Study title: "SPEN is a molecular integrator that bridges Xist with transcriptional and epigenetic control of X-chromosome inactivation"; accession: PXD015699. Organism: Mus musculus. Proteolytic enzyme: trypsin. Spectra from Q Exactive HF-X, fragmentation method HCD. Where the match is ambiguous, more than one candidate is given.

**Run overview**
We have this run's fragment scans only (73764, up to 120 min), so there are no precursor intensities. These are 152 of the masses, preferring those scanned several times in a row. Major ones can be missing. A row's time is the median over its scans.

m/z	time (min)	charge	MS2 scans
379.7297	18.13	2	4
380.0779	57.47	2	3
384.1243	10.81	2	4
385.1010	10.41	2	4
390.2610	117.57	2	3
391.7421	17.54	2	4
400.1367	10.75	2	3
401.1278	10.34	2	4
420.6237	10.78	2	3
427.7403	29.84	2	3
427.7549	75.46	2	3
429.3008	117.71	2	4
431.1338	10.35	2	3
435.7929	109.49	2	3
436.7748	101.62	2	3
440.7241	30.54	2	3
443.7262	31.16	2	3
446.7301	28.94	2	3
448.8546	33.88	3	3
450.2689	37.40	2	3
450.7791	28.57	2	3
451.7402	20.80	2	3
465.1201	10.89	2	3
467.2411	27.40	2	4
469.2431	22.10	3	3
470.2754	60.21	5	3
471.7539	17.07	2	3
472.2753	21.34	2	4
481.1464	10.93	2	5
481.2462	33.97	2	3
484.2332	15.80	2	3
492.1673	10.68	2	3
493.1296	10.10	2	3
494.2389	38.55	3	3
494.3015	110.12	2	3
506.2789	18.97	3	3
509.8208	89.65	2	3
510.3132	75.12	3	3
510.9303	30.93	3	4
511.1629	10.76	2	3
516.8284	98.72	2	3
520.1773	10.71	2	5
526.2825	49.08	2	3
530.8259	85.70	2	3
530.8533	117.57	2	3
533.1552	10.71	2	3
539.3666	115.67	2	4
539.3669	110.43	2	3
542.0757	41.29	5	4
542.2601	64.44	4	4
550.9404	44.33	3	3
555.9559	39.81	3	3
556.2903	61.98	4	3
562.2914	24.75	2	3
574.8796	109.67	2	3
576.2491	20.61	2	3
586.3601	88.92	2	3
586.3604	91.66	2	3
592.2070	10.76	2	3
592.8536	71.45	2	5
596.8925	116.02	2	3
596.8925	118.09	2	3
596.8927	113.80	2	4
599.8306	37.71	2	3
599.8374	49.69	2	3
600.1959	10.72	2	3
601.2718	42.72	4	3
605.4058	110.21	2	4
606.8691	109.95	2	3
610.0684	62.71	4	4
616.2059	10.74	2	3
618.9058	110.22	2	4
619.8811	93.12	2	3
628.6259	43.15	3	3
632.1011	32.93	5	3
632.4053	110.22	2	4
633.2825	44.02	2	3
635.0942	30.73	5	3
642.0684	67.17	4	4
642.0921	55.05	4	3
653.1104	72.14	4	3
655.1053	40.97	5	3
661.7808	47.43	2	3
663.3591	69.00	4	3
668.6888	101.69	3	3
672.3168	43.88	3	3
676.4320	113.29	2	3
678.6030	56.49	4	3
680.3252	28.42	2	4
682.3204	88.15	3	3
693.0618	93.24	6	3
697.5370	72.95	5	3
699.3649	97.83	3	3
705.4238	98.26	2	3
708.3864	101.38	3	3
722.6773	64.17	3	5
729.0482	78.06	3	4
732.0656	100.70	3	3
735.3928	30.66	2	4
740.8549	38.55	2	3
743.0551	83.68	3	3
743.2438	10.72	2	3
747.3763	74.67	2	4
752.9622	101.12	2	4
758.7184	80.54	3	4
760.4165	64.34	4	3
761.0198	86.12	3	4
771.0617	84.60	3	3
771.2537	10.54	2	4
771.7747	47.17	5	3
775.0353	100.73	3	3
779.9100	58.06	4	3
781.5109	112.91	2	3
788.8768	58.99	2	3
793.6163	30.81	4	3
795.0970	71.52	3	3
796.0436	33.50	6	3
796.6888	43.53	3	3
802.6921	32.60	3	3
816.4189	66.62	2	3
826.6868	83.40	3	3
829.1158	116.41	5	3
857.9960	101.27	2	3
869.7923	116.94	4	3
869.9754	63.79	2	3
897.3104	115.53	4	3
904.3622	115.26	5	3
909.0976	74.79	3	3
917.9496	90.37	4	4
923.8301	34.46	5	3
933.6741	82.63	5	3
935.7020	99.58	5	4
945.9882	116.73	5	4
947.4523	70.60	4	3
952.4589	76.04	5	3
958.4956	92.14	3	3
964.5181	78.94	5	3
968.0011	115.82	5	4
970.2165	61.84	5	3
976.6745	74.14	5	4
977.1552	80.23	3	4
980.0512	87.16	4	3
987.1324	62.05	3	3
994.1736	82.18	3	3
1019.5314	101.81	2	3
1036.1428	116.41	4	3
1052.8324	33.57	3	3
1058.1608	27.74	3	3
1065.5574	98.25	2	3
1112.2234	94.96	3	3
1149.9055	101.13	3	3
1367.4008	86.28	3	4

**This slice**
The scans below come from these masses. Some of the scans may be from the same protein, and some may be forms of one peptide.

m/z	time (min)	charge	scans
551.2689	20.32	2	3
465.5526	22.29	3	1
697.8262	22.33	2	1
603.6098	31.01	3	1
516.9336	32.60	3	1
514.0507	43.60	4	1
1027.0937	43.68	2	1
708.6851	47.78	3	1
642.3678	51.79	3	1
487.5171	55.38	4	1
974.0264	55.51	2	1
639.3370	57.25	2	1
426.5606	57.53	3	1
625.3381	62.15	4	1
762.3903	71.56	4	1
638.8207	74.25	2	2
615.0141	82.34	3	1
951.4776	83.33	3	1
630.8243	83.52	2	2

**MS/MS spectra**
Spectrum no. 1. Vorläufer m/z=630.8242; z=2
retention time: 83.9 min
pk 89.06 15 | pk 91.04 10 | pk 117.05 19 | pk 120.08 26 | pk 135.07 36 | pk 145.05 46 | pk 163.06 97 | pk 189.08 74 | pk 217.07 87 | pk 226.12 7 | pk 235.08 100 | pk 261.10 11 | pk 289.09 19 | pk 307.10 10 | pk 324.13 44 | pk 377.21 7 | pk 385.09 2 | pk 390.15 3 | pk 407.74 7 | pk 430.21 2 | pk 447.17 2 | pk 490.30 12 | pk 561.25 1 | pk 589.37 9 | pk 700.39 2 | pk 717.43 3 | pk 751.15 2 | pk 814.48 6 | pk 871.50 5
Labelled peaks: {"y3": 377.21, "y4": 490.30, "y5": 589.37, "y6": 717.43, "y7": 814.48, "y7²⁺": 407.74, "y8": 871.50, "b3": 390.15, "b4": 447.17, "imm. F": 120.08}
Ranking:
1) [-17.0265]-QMFGPQVLTTR	90%

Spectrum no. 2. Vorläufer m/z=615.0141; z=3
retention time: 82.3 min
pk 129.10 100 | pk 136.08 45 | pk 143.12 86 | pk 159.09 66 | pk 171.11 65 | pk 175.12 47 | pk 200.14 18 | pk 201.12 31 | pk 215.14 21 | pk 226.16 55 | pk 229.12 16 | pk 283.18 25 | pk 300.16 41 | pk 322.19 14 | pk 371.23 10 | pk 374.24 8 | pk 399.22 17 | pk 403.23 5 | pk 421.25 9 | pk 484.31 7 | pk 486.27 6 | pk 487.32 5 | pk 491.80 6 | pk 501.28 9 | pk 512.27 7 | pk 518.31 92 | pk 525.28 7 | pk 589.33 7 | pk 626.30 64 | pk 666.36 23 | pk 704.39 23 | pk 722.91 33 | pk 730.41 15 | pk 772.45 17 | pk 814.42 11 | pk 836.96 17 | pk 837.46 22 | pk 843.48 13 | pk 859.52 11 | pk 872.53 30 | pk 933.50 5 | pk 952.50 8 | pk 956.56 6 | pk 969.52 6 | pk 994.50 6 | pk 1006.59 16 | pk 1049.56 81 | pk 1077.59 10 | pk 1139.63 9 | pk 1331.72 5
Labelled peaks: {"y1": 175.12, "y2": 322.19, "y3": 421.25, "y4": 518.31, "y5": 704.39, "y7": 952.50, "y8": 1049.56, "y8²⁺": 525.28, "y9²⁺": 589.33, "y11": 1331.72, "y11²⁺": 666.36, "y12²⁺": 722.91, "y13²⁺": 772.45, "y14²⁺": 836.96, "b2": 171.11, "b3": 300.16, "b4": 399.22, "b11": 1139.63, "y4-NH3": 501.28, "a2": 143.12, "a4": 371.23, "int EV-CO": 201.12, "int PK": 226.16, "int EV": 229.12, "int GPK": 283.18, "imm. W": 159.09, "y14²⁺ isotope": 837.46}
Ranking:
1) GLEVLGPKPTFWPVFR	99%

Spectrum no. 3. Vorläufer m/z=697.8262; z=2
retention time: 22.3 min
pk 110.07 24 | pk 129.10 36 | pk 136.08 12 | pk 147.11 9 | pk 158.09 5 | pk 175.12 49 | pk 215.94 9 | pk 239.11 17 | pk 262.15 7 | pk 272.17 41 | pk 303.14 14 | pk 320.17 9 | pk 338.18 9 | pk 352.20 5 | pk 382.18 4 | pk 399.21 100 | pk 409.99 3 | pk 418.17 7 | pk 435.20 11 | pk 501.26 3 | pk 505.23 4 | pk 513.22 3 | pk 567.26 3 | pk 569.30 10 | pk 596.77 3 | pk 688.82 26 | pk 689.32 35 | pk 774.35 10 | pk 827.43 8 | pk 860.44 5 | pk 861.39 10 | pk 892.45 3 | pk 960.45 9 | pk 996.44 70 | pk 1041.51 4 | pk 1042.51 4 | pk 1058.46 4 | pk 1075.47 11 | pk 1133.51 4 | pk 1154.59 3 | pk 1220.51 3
Labelled peaks: {"y1": 175.12, "y2": 262.15, "y3": 399.21, "y6": 774.35, "y7": 861.39, "y8": 960.45, "y9": 1075.47, "b2": 320.17, "b3": 435.20, "b8": 996.44, "b9": 1133.51, "b9²⁺": 567.26, "y1-NH3": 158.09, "y3-NH3": 382.18, "y9-NH3": 1058.46, "b2-NH3": 303.14, "b3-NH3": 418.17, "prec-H2O²⁺": 688.82, "prec-NH3²⁺": 689.32, "imm. H": 110.07, "imm. Y": 136.08}
Ranking:
1) YRDVSPYDHSR	99%

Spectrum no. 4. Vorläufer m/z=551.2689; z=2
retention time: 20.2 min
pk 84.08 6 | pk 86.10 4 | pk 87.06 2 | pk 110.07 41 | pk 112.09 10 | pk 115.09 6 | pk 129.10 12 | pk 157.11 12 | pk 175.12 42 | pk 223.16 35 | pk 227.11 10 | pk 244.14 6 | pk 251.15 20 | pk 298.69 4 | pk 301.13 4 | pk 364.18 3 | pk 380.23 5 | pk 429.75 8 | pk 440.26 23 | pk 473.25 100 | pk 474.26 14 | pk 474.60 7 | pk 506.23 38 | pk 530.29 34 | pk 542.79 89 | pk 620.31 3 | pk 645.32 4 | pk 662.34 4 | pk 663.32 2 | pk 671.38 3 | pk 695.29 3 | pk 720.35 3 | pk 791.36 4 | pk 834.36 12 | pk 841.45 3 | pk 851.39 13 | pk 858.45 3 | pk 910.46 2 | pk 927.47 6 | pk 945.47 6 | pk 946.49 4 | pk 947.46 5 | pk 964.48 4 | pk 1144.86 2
Labelled peaks: {"y1": 175.12, "y5": 720.35, "y6": 851.39, "y7": 964.48, "b2": 251.15, "y1-H2O": 157.11, "y6-NH3": 834.36, "y7-NH3": 947.46, "b3-H2O": 364.18, "a2": 223.16, "imm. L/I": 86.10, "imm. H": 110.07, "imm. R-NH3": 112.09}
Ranking:
1) HIMMERER	98%

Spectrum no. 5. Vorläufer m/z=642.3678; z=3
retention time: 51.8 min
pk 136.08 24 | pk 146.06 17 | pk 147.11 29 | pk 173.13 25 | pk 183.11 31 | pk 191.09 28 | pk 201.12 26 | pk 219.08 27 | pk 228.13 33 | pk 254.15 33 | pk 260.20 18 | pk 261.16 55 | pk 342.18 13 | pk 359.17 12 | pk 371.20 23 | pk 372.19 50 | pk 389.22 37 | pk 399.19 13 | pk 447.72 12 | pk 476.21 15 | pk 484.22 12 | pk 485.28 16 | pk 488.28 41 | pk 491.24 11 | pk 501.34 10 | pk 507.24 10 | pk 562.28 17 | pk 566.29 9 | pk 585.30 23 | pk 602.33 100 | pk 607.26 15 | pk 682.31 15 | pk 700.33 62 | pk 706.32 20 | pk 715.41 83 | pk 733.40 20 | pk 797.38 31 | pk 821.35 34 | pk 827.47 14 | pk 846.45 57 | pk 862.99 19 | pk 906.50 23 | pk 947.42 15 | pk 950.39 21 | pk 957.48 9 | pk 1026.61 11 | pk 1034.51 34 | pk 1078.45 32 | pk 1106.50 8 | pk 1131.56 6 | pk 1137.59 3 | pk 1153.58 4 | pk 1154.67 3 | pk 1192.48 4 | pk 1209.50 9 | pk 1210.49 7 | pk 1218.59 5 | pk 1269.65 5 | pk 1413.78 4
Labelled peaks: {"y1": 147.11, "y2": 260.20, "y4": 501.34, "y8": 1026.61, "y13²⁺": 827.47, "y14²⁺": 862.99, "y15²⁺": 906.50, "b2": 201.12, "b2-H2O": 183.11, "b3-H2O": 254.15, "a2": 173.13}
Ranking:
1) LSALQEEKHQLFLQLK	90%
Looks chimeric with: MSMKEVDEQMLNVQNK [z=3] - b2 219.08, y2 261.16, y3 389.22, y4 488.28, y5 602.33, b5 607.26, b6 706.32, y6 715.41, b7 821.35, y7 846.45, b8 950.39, b9 1078.45

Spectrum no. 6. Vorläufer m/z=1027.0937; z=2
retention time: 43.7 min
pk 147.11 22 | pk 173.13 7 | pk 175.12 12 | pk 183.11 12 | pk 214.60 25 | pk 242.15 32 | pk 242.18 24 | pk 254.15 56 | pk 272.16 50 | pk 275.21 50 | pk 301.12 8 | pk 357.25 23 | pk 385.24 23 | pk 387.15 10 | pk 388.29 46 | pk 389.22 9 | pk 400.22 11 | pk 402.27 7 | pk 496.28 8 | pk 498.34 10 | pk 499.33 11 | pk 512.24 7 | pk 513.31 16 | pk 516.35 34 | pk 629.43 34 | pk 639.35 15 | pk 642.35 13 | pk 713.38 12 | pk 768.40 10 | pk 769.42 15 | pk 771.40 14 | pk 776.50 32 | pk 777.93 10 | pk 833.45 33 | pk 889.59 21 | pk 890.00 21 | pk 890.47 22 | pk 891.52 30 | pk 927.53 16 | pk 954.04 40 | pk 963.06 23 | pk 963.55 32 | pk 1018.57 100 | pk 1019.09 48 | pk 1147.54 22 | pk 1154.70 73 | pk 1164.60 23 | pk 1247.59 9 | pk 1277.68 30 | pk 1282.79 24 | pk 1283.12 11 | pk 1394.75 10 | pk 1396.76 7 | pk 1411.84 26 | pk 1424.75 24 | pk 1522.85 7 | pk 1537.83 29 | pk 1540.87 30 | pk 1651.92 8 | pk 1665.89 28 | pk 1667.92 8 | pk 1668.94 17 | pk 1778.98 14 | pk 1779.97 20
Compared with scan 5, the neutral mass is about 128.09 Da heavier. The peaks in common include scan 5's y1. Moved by the same mass, divided by the ion's charge: scan 5's y2 to 388.29 (y3 here), y4 to 629.43 (y5 here), y8 to 1154.70 (y9 here), y13²⁺ to 891.52 (y14²⁺ here).
Labelled peaks: {"y1": 147.11, "y2": 275.21, "y3": 388.29, "y4": 516.35, "y5": 629.43, "y6": 776.50, "y7": 889.59, "y9": 1154.70, "y10": 1282.79, "y11": 1411.84, "y12": 1540.87, "y13": 1668.94, "y14²⁺": 891.52, "b3": 272.16, "b4": 385.24, "b5": 513.31, "b6": 642.35, "b10": 1164.60, "b11": 1277.68, "b11²⁺": 639.35, "b12": 1424.75, "b13": 1537.83, "b13²⁺": 769.42, "b14": 1665.89, "b14²⁺": 833.45, "b15": 1778.98, "b15²⁺": 890.00, "b16²⁺": 954.04, "y4-H2O": 498.34, "y4-NH3": 499.33, "y13-NH3": 1651.92, "b2-H2O": 183.11, "b3-H2O": 254.15, "b5-NH3": 496.28, "a2": 173.13, "a4": 357.25, "a12": 1396.76, "prec-NH3²⁺": 1018.57, "int LQ": 242.15, "int LK": 242.18, "int QEE": 387.15, "int QLF": 389.22, "b15 isotope": 1779.97}
Ranking:
1) LSALQEEKHQLFLQLKK	99%

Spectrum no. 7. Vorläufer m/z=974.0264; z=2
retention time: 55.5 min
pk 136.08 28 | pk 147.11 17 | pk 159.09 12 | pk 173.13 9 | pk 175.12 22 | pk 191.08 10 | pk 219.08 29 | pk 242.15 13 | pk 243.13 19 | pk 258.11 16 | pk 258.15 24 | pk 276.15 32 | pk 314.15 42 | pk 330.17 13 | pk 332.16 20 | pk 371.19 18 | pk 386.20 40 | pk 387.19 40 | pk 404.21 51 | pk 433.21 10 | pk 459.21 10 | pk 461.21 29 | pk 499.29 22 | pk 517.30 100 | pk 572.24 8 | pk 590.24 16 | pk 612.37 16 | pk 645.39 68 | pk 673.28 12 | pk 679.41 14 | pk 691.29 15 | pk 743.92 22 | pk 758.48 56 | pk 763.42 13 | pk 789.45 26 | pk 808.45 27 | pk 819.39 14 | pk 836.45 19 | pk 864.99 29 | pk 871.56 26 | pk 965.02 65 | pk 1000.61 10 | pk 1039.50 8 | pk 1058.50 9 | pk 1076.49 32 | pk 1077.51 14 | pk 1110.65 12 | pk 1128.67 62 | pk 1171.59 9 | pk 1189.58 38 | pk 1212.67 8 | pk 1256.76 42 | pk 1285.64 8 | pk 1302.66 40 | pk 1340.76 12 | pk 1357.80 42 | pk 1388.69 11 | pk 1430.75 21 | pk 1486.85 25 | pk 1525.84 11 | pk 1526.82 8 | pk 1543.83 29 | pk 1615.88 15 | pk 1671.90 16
Labelled peaks: {"y1": 147.11, "y2": 276.15, "y3": 404.21, "y4": 517.30, "y5": 645.39, "y6": 758.48, "y7": 871.56, "y9": 1128.67, "y10": 1256.76, "y11": 1357.80, "y11²⁺": 679.41, "y12": 1486.85, "y12²⁺": 743.92, "y13": 1615.88, "y13²⁺": 808.45, "y14²⁺": 864.99, "b2": 219.08, "b3": 332.16, "b4": 461.21, "b5": 590.24, "b6": 691.29, "b7": 819.39, "b9": 1076.49, "b10": 1189.58, "b11": 1302.66, "b12": 1430.75, "b13": 1543.83, "b14": 1671.90, "b14²⁺": 836.45, "y2-H2O": 258.15, "y3-H2O": 386.20, "y3-NH3": 387.19, "y4-H2O": 499.29, "y9-H2O": 1110.65, "b3-H2O": 314.15, "b5-H2O": 572.24, "b6-H2O": 673.28, "b11-NH3": 1285.64, "b13-H2O": 1525.84, "b13-NH3": 1526.82, "b13-H2O²⁺": 763.42, "a2": 191.08, "a4": 433.21, "prec-H2O²⁺": 965.02, "int QI": 242.15, "int LE": 243.13, "int EQ": 258.11, "int SLE": 330.17, "int EQI": 371.19, "int SLEE": 459.21}
Ranking:
1) MSLEETKEQILKLQEK	99%

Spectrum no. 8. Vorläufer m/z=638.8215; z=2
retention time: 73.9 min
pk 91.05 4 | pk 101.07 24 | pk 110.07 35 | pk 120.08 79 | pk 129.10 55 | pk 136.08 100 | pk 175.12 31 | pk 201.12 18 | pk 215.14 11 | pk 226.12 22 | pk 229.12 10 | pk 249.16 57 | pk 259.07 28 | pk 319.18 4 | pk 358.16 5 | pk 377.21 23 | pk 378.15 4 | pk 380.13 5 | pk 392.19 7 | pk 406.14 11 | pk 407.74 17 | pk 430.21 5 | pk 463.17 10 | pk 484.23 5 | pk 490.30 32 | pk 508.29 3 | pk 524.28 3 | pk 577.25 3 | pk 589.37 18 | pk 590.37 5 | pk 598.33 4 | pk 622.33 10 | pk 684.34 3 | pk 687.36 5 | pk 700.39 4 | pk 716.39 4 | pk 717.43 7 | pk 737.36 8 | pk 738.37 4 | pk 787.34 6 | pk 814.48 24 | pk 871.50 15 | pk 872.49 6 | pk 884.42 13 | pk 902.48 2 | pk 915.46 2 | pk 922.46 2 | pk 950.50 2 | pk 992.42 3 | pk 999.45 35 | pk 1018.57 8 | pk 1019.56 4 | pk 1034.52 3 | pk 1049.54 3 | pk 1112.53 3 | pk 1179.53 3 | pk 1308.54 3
Compared with scan 1, this peptide measures about 15.99 Da heavier. The peaks in common include that scan's y3, y4, y5, y6, y7, y7²⁺ and y8. Shifted by that mass: that scan's b3 to 406.14, b4 to 463.17.
Labelled peaks: {"y1": 175.12, "y3": 377.21, "y4": 490.30, "y5": 589.37, "y6": 717.43, "y7": 814.48, "y7²⁺": 407.74, "y8": 871.50, "y9": 1018.57, "b2": 259.07, "b3": 406.14, "b4": 463.17, "b7": 787.34, "y6-NH3": 700.39, "a3": 378.15, "int FGPQ": 430.21, "imm. Q": 101.07, "imm. F": 120.08}
Ranking:
1) [-17.0265]-QM[+15.9949]FGPQVLTTR	99%

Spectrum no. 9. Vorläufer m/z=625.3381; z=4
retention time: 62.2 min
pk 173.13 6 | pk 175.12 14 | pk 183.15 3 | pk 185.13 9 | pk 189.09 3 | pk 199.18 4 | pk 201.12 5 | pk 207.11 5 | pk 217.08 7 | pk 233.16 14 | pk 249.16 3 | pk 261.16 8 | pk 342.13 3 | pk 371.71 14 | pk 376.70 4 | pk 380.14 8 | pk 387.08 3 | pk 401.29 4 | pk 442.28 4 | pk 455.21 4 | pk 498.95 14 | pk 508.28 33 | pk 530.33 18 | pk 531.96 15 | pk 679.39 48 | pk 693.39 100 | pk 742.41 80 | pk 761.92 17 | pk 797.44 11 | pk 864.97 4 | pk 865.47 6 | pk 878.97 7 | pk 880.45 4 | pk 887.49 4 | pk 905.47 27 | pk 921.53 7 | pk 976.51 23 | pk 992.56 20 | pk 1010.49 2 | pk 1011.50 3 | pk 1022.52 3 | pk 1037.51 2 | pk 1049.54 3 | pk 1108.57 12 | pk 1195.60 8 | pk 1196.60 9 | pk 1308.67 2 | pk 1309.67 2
Labelled peaks: {"y1": 175.12, "y3": 401.29, "y4": 530.33, "y6": 742.41, "y6²⁺": 371.71, "y7": 905.47, "y8": 976.51, "b5²⁺": 376.70, "b12²⁺": 693.39, "b13²⁺": 761.92, "b13³⁺": 508.28, "b14²⁺": 797.44, "b14³⁺": 531.96, "b15²⁺": 878.97, "b18²⁺": 1049.54, "y16-H2O²⁺": 864.97, "y16-NH3²⁺": 865.47, "int PDE": 342.13, "int PDEL": 455.21}
Ranking:
1) YREFRVPLGPGLHAYPDELIR	90%

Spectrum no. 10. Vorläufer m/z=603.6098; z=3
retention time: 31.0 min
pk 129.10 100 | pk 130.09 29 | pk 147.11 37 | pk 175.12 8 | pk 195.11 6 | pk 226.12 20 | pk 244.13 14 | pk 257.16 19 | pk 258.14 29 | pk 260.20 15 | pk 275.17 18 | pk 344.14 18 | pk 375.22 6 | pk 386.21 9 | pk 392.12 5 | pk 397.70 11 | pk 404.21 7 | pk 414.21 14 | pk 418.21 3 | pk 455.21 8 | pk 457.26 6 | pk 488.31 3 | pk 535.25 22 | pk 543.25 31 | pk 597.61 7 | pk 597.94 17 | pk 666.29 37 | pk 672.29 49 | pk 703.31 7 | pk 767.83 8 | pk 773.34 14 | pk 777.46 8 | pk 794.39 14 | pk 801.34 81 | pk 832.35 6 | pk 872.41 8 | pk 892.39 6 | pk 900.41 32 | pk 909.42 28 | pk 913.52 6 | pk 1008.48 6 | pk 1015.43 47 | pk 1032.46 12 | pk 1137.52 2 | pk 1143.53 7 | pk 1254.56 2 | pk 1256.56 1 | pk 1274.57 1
Labelled peaks: {"y1": 147.11, "y2": 275.17, "y3": 404.21, "y4": 535.25, "y5": 666.29, "y6": 794.39, "y6²⁺": 397.70, "y7": 909.42, "y7²⁺": 455.21, "y8": 1008.48, "y9": 1137.52, "b3": 414.21, "b4": 543.25, "b5": 672.29, "b6": 801.34, "b7": 900.41, "b8": 1015.43, "b9": 1143.53, "b10": 1274.57, "b11²⁺": 703.31, "b12²⁺": 767.83, "y1-H2O": 129.10, "y1-NH3": 130.09, "y2-H2O": 257.16, "y2-NH3": 258.14, "y3-H2O": 386.21, "y7-NH3": 892.39, "b10-H2O": 1256.56, "a6": 773.34, "a7": 872.41, "prec-H2O³⁺": 597.61, "prec-NH3³⁺": 597.94, "int DK": 244.13, "int EVD": 344.14}
Ranking:
1) RQEEEEVDKMMEQK	99%

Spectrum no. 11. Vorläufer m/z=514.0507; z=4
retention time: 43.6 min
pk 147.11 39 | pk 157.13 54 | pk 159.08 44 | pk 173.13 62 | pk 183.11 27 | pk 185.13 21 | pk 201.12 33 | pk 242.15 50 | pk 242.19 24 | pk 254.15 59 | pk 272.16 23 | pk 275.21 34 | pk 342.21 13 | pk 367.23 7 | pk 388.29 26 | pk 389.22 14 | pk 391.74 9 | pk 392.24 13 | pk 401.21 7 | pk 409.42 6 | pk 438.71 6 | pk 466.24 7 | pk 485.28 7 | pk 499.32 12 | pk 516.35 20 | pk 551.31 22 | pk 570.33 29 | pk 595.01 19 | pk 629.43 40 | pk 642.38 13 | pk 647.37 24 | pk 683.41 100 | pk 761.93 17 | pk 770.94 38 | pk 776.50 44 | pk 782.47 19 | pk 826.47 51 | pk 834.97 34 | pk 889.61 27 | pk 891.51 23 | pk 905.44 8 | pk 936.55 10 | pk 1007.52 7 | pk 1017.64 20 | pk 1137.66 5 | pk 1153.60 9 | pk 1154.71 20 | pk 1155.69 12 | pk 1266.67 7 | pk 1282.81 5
Same neutral mass as scan 6, in a different charge state and at about the same time. Shared peaks include that scan's y2, y3, y4, y5, y6, y9, y10 and y14²⁺.
Labelled peaks: {"y1": 147.11, "y2": 275.21, "y3": 388.29, "y4": 516.35, "y5": 629.43, "y6": 776.50, "y8": 1017.64, "y9": 1154.71, "y10": 1282.81, "y12²⁺": 770.94, "y13²⁺": 834.97, "y14²⁺": 891.51, "y16³⁺": 647.37, "b2": 201.12, "b3": 272.16, "y4-NH3": 499.32, "y9-NH3": 1137.66, "y13-NH3²⁺": 826.47, "b2-H2O": 183.11, "b3-H2O": 254.15, "b4-H2O": 367.23, "a2": 173.13, "int AL-CO": 157.13, "int SA": 159.08, "int AL": 185.13, "int LQ": 242.15, "int LK": 242.19, "int QLF": 389.22}
Ranking:
1) LSALQEEKHQLFLQLKK	99%

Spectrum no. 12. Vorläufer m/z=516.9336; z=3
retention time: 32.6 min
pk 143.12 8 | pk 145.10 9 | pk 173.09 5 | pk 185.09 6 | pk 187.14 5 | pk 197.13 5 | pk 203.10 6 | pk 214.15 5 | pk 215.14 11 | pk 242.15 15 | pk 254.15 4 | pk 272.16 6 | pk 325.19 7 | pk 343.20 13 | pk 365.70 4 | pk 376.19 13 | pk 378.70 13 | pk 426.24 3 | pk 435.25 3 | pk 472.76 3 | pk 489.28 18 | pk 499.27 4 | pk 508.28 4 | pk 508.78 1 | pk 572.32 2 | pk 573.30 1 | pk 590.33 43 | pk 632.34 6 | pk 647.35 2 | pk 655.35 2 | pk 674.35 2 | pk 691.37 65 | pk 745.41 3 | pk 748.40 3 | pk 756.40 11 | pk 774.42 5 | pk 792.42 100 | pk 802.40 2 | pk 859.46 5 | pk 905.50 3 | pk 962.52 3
Labelled peaks: no assignments
Ranking: not identified

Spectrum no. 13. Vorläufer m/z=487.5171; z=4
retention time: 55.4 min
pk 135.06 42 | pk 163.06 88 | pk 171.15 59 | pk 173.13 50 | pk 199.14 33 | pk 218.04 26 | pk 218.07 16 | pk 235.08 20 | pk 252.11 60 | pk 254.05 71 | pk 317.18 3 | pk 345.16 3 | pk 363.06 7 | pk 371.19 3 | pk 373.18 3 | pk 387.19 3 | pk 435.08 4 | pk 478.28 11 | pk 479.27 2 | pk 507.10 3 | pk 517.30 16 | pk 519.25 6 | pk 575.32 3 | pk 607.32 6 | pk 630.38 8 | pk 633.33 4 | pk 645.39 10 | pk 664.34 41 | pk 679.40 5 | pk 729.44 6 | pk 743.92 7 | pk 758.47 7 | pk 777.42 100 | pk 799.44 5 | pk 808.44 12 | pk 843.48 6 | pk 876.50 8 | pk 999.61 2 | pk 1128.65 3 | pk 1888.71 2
The same neutral mass as scan 7, in a different charge state and at about the same time. Recurring here: that scan's y4, y5, y6, y9, y11²⁺, y12²⁺ and y13²⁺.
Labelled peaks: {"y4": 517.30, "y5": 645.39, "y6": 758.47, "y8": 999.61, "y9": 1128.65, "y11²⁺": 679.40, "y12²⁺": 743.92, "y13²⁺": 808.44, "y3-NH3": 387.19, "y13-H2O²⁺": 799.44}
Ranking:
1) MSLEETKEQILKLQEK	90%

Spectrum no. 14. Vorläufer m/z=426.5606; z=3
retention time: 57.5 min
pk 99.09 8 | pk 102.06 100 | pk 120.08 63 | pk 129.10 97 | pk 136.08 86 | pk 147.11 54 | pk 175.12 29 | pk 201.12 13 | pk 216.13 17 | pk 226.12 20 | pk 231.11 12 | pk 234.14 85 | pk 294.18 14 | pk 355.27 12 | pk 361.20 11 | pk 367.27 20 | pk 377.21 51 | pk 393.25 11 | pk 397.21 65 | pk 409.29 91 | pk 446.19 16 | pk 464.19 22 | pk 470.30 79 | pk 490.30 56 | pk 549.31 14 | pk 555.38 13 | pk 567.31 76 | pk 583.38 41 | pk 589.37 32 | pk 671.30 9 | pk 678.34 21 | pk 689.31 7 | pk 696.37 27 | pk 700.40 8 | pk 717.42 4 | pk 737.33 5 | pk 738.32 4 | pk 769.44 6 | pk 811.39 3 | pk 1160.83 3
Relative to scan 1, the neutral mass is about 17.03 Da heavier. Shared peaks include that scan's y3, y4 and y5. Shifted by that mass: that scan's b4 to 464.19.
Labelled peaks: {"y1": 175.12, "y3": 377.21, "y4": 490.30, "y5": 589.37, "b4": 464.19, "b6": 689.31, "y6-NH3": 700.40, "b4-H2O": 446.19, "b6-H2O": 671.30, "imm. F": 120.08}
Ranking:
1) QMFGPQVLTTR	99%

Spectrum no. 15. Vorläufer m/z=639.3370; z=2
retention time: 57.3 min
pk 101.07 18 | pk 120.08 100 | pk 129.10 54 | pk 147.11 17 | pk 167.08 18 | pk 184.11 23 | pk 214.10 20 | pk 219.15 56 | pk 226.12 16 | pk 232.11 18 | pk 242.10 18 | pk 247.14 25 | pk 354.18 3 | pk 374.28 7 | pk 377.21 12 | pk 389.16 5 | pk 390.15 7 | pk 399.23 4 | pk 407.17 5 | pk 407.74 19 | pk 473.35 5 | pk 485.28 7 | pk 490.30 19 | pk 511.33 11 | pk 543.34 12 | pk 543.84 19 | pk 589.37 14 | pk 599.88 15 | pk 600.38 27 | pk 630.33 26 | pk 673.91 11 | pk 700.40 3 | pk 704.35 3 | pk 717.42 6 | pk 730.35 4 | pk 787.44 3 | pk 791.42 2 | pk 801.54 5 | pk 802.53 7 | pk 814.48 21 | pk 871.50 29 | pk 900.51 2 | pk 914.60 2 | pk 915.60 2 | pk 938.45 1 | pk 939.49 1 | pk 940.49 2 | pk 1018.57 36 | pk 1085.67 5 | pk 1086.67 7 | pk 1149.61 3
Same neutral mass as scan 14, at another charge and at about the same time. The peaks in common include that scan's y3, y4 and y5.
Labelled peaks: {"y3": 377.21, "y4": 490.30, "y5": 589.37, "y6": 717.42, "y7": 814.48, "y7²⁺": 407.74, "y8": 871.50, "y9": 1018.57, "y10": 1149.61, "b3": 407.17, "y6-NH3": 700.40, "y7-NH3²⁺": 399.23, "b2-H2O": 242.10, "b3-H2O": 389.16, "b3-NH3": 390.15, "a1": 101.07, "a2": 232.11, "prec-H2O²⁺": 630.33, "int PQ": 226.12, "imm. F": 120.08}
Ranking:
1) QMFGPQVLTTR	99%

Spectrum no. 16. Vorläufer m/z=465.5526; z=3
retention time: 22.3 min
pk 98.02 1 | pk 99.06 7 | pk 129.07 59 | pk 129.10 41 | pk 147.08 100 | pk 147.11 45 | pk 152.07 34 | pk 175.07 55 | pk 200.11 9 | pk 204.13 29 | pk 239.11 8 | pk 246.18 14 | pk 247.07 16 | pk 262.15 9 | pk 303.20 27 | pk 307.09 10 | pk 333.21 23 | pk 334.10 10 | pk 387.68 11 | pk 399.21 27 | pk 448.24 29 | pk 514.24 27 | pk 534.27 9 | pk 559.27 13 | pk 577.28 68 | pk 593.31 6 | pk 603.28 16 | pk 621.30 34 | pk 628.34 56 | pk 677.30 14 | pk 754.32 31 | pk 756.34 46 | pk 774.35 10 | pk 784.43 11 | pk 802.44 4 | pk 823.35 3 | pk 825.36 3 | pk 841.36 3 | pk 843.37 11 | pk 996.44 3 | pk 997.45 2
The same neutral mass as scan 3, at another charge and at about the same time. Shared peaks include scan 3's b8, y2, y3 and y6.
Labelled peaks: {"y2": 262.15, "y3": 399.21, "y3²⁺": 200.11, "y4": 514.24, "y5": 677.30, "y6": 774.35, "y6²⁺": 387.68, "b4": 534.27, "b5": 621.30, "b8": 996.44, "y6-H2O": 756.34, "y7-H2O": 843.37, "a5": 593.31}
Ranking:
1) YRDVSPYDHSR	99%

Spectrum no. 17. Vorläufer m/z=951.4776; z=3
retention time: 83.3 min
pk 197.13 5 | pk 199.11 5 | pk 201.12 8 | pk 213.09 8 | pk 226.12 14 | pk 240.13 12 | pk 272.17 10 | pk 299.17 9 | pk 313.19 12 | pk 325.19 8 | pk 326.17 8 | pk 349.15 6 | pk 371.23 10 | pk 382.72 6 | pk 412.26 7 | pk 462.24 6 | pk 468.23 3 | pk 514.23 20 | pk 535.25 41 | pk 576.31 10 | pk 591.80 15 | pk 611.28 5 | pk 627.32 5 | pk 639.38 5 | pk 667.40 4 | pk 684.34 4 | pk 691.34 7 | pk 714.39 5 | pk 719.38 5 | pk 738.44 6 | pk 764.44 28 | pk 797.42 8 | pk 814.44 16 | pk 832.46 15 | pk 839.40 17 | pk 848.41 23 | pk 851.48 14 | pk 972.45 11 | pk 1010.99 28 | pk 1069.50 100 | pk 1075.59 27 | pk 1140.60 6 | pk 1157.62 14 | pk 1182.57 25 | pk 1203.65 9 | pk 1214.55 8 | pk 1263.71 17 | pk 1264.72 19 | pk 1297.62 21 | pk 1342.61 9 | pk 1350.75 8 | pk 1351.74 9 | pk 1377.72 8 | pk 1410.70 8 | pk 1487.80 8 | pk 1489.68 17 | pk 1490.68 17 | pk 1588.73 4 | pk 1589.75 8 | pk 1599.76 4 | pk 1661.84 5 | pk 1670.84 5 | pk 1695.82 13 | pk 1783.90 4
Labelled peaks: {"y5": 576.31, "y6": 691.34, "y9": 972.45, "y10": 1069.50, "y10²⁺": 535.25, "y11": 1182.57, "y11²⁺": 591.80, "y12": 1297.62, "y13": 1410.70, "y16": 1695.82, "y16²⁺": 848.41, "y19²⁺": 1010.99, "b3": 371.23, "b6": 719.38, "b7": 832.46, "b10": 1157.62, "b15": 1670.84, "y16-H2O²⁺": 839.40, "b2-H2O": 240.13, "b7-H2O": 814.44, "b10-NH3": 1140.60, "int LS": 201.12, "int PD": 213.09, "int LPD": 326.17, "int SNF": 349.15, "int LSNF": 462.24, "int PGMID": 514.23, "int PDLPGM": 611.28, "int PGMIDL": 627.32}
Ranking:
1) EKLSNFLPDLPGMIDLPGSHDNSSLR	90%

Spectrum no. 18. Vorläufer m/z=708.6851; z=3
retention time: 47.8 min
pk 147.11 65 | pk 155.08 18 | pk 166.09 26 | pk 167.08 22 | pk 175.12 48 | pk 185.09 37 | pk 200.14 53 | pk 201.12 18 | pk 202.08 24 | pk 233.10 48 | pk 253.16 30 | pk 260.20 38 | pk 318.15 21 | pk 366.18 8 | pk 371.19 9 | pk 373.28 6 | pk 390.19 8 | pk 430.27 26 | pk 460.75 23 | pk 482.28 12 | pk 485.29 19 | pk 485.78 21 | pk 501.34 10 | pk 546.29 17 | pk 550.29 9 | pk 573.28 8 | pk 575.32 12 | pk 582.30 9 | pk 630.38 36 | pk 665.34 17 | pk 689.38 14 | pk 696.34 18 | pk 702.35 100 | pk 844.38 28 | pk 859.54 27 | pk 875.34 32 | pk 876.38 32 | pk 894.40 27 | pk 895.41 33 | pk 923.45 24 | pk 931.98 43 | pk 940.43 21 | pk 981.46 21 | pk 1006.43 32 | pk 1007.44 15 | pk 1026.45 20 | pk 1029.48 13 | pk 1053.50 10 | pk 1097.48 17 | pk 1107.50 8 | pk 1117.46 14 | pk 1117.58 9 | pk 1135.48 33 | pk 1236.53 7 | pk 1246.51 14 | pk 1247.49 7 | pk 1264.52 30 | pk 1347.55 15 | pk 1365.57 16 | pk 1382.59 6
Labelled peaks: {"y1": 147.11, "y2": 260.20, "y3": 373.28, "y4": 501.34, "y5": 630.38, "y7²⁺": 430.27, "y15²⁺": 931.98, "y16³⁺": 665.34, "b8": 1006.43, "b9": 1135.48, "b10": 1264.52, "b11": 1365.57, "y8-H2O²⁺": 485.78, "b7-H2O": 875.34, "b9-H2O": 1117.46, "b10-H2O": 1246.51, "b10-NH3": 1247.49, "b11-H2O": 1347.55, "a2": 233.10, "prec-H2O³⁺": 702.35, "int SL": 201.12, "int EQI": 371.19}
Ranking:
1) EMEERMSLEETKEQILK with an M+1 precursor	99%

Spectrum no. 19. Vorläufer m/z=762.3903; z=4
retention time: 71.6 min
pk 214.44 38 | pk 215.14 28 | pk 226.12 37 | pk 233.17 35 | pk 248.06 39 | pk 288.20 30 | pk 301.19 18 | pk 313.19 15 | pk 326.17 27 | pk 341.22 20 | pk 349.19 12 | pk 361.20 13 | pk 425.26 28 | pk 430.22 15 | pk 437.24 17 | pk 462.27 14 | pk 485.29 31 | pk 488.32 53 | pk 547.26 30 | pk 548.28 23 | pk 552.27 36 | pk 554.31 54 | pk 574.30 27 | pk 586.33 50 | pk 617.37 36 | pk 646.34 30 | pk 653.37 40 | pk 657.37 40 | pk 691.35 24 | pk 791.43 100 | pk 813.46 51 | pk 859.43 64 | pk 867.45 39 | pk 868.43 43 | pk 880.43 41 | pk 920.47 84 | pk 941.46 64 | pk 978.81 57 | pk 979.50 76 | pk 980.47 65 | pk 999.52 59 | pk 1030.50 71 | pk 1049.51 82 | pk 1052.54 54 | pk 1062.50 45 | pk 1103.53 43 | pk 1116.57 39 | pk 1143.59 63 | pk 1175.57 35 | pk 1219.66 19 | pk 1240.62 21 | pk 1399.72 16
Labelled peaks: {"y2": 288.20, "y4": 488.32, "y7": 791.43, "y8": 920.47, "y9": 1049.51, "b10": 1030.50, "b11": 1143.59, "b12": 1240.62, "b19²⁺": 999.52, "b18-NH3²⁺": 941.46, "int PSK": 313.19}
Ranking:
1) IGSEDEKLTGLPSKVQDTVEESSESILR	90%

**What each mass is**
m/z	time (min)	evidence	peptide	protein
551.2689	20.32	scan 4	HIMMERER	Gps2
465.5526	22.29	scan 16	YRDVSPYDHSR	Ptpn2
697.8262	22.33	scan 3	YRDVSPYDHSR	Ptpn2
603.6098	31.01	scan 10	RQEEEEVDKMMEQK	Gps2
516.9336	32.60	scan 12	unknown	-
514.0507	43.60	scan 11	LSALQEEKHQLFLQLKK	Gps2
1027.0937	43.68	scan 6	LSALQEEKHQLFLQLKK	Gps2
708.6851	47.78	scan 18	EMEERMSLEETKEQILK with an M+1 precursor	Gps2
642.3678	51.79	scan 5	LSALQEEKHQLFLQLK	Gps2
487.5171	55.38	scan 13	MSLEETKEQILKLQEK	Gps2
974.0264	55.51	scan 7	MSLEETKEQILKLQEK	Gps2
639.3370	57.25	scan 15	QMFGPQVLTTR	Gps2
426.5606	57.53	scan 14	QMFGPQVLTTR	Gps2
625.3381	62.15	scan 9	YREFRVPLGPGLHAYPDELIR	Cul7
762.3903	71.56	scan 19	IGSEDEKLTGLPSKVQDTVEESSESILR	Ptpn2
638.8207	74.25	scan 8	[-17.0265]-QM[+15.9949]FGPQVLTTR	Gps2
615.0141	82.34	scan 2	GLEVLGPKPTFWPVFR	Cul7
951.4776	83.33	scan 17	EKLSNFLPDLPGMIDLPGSHDNSSLR	Med19
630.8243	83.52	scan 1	[-17.0265]-QMFGPQVLTTR	Gps2

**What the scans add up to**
- Scans 1, 4, 5, 6, 7, 8, 10, 11, 13, 14, 15 and 18: 7 peptides of G protein pathway suppressor 2 (Gps2, Q921N8). These scans cover residues 21-28, 30-43, 55-92 and 152-162 of its 327 residues.
- Scans 2 and 9: 2 peptides of Cullin-7 (Cul7, Q8VE73). These scans cover residues 7-27 and 942-957 of its 1689 residues.
- Scans 3, 16 and 19: 2 peptides of Tyrosine-protein phosphatase non-receptor type 2 (Ptpn2, Q06180). These scans cover residues 48-58 and 318-345 of its 406 residues.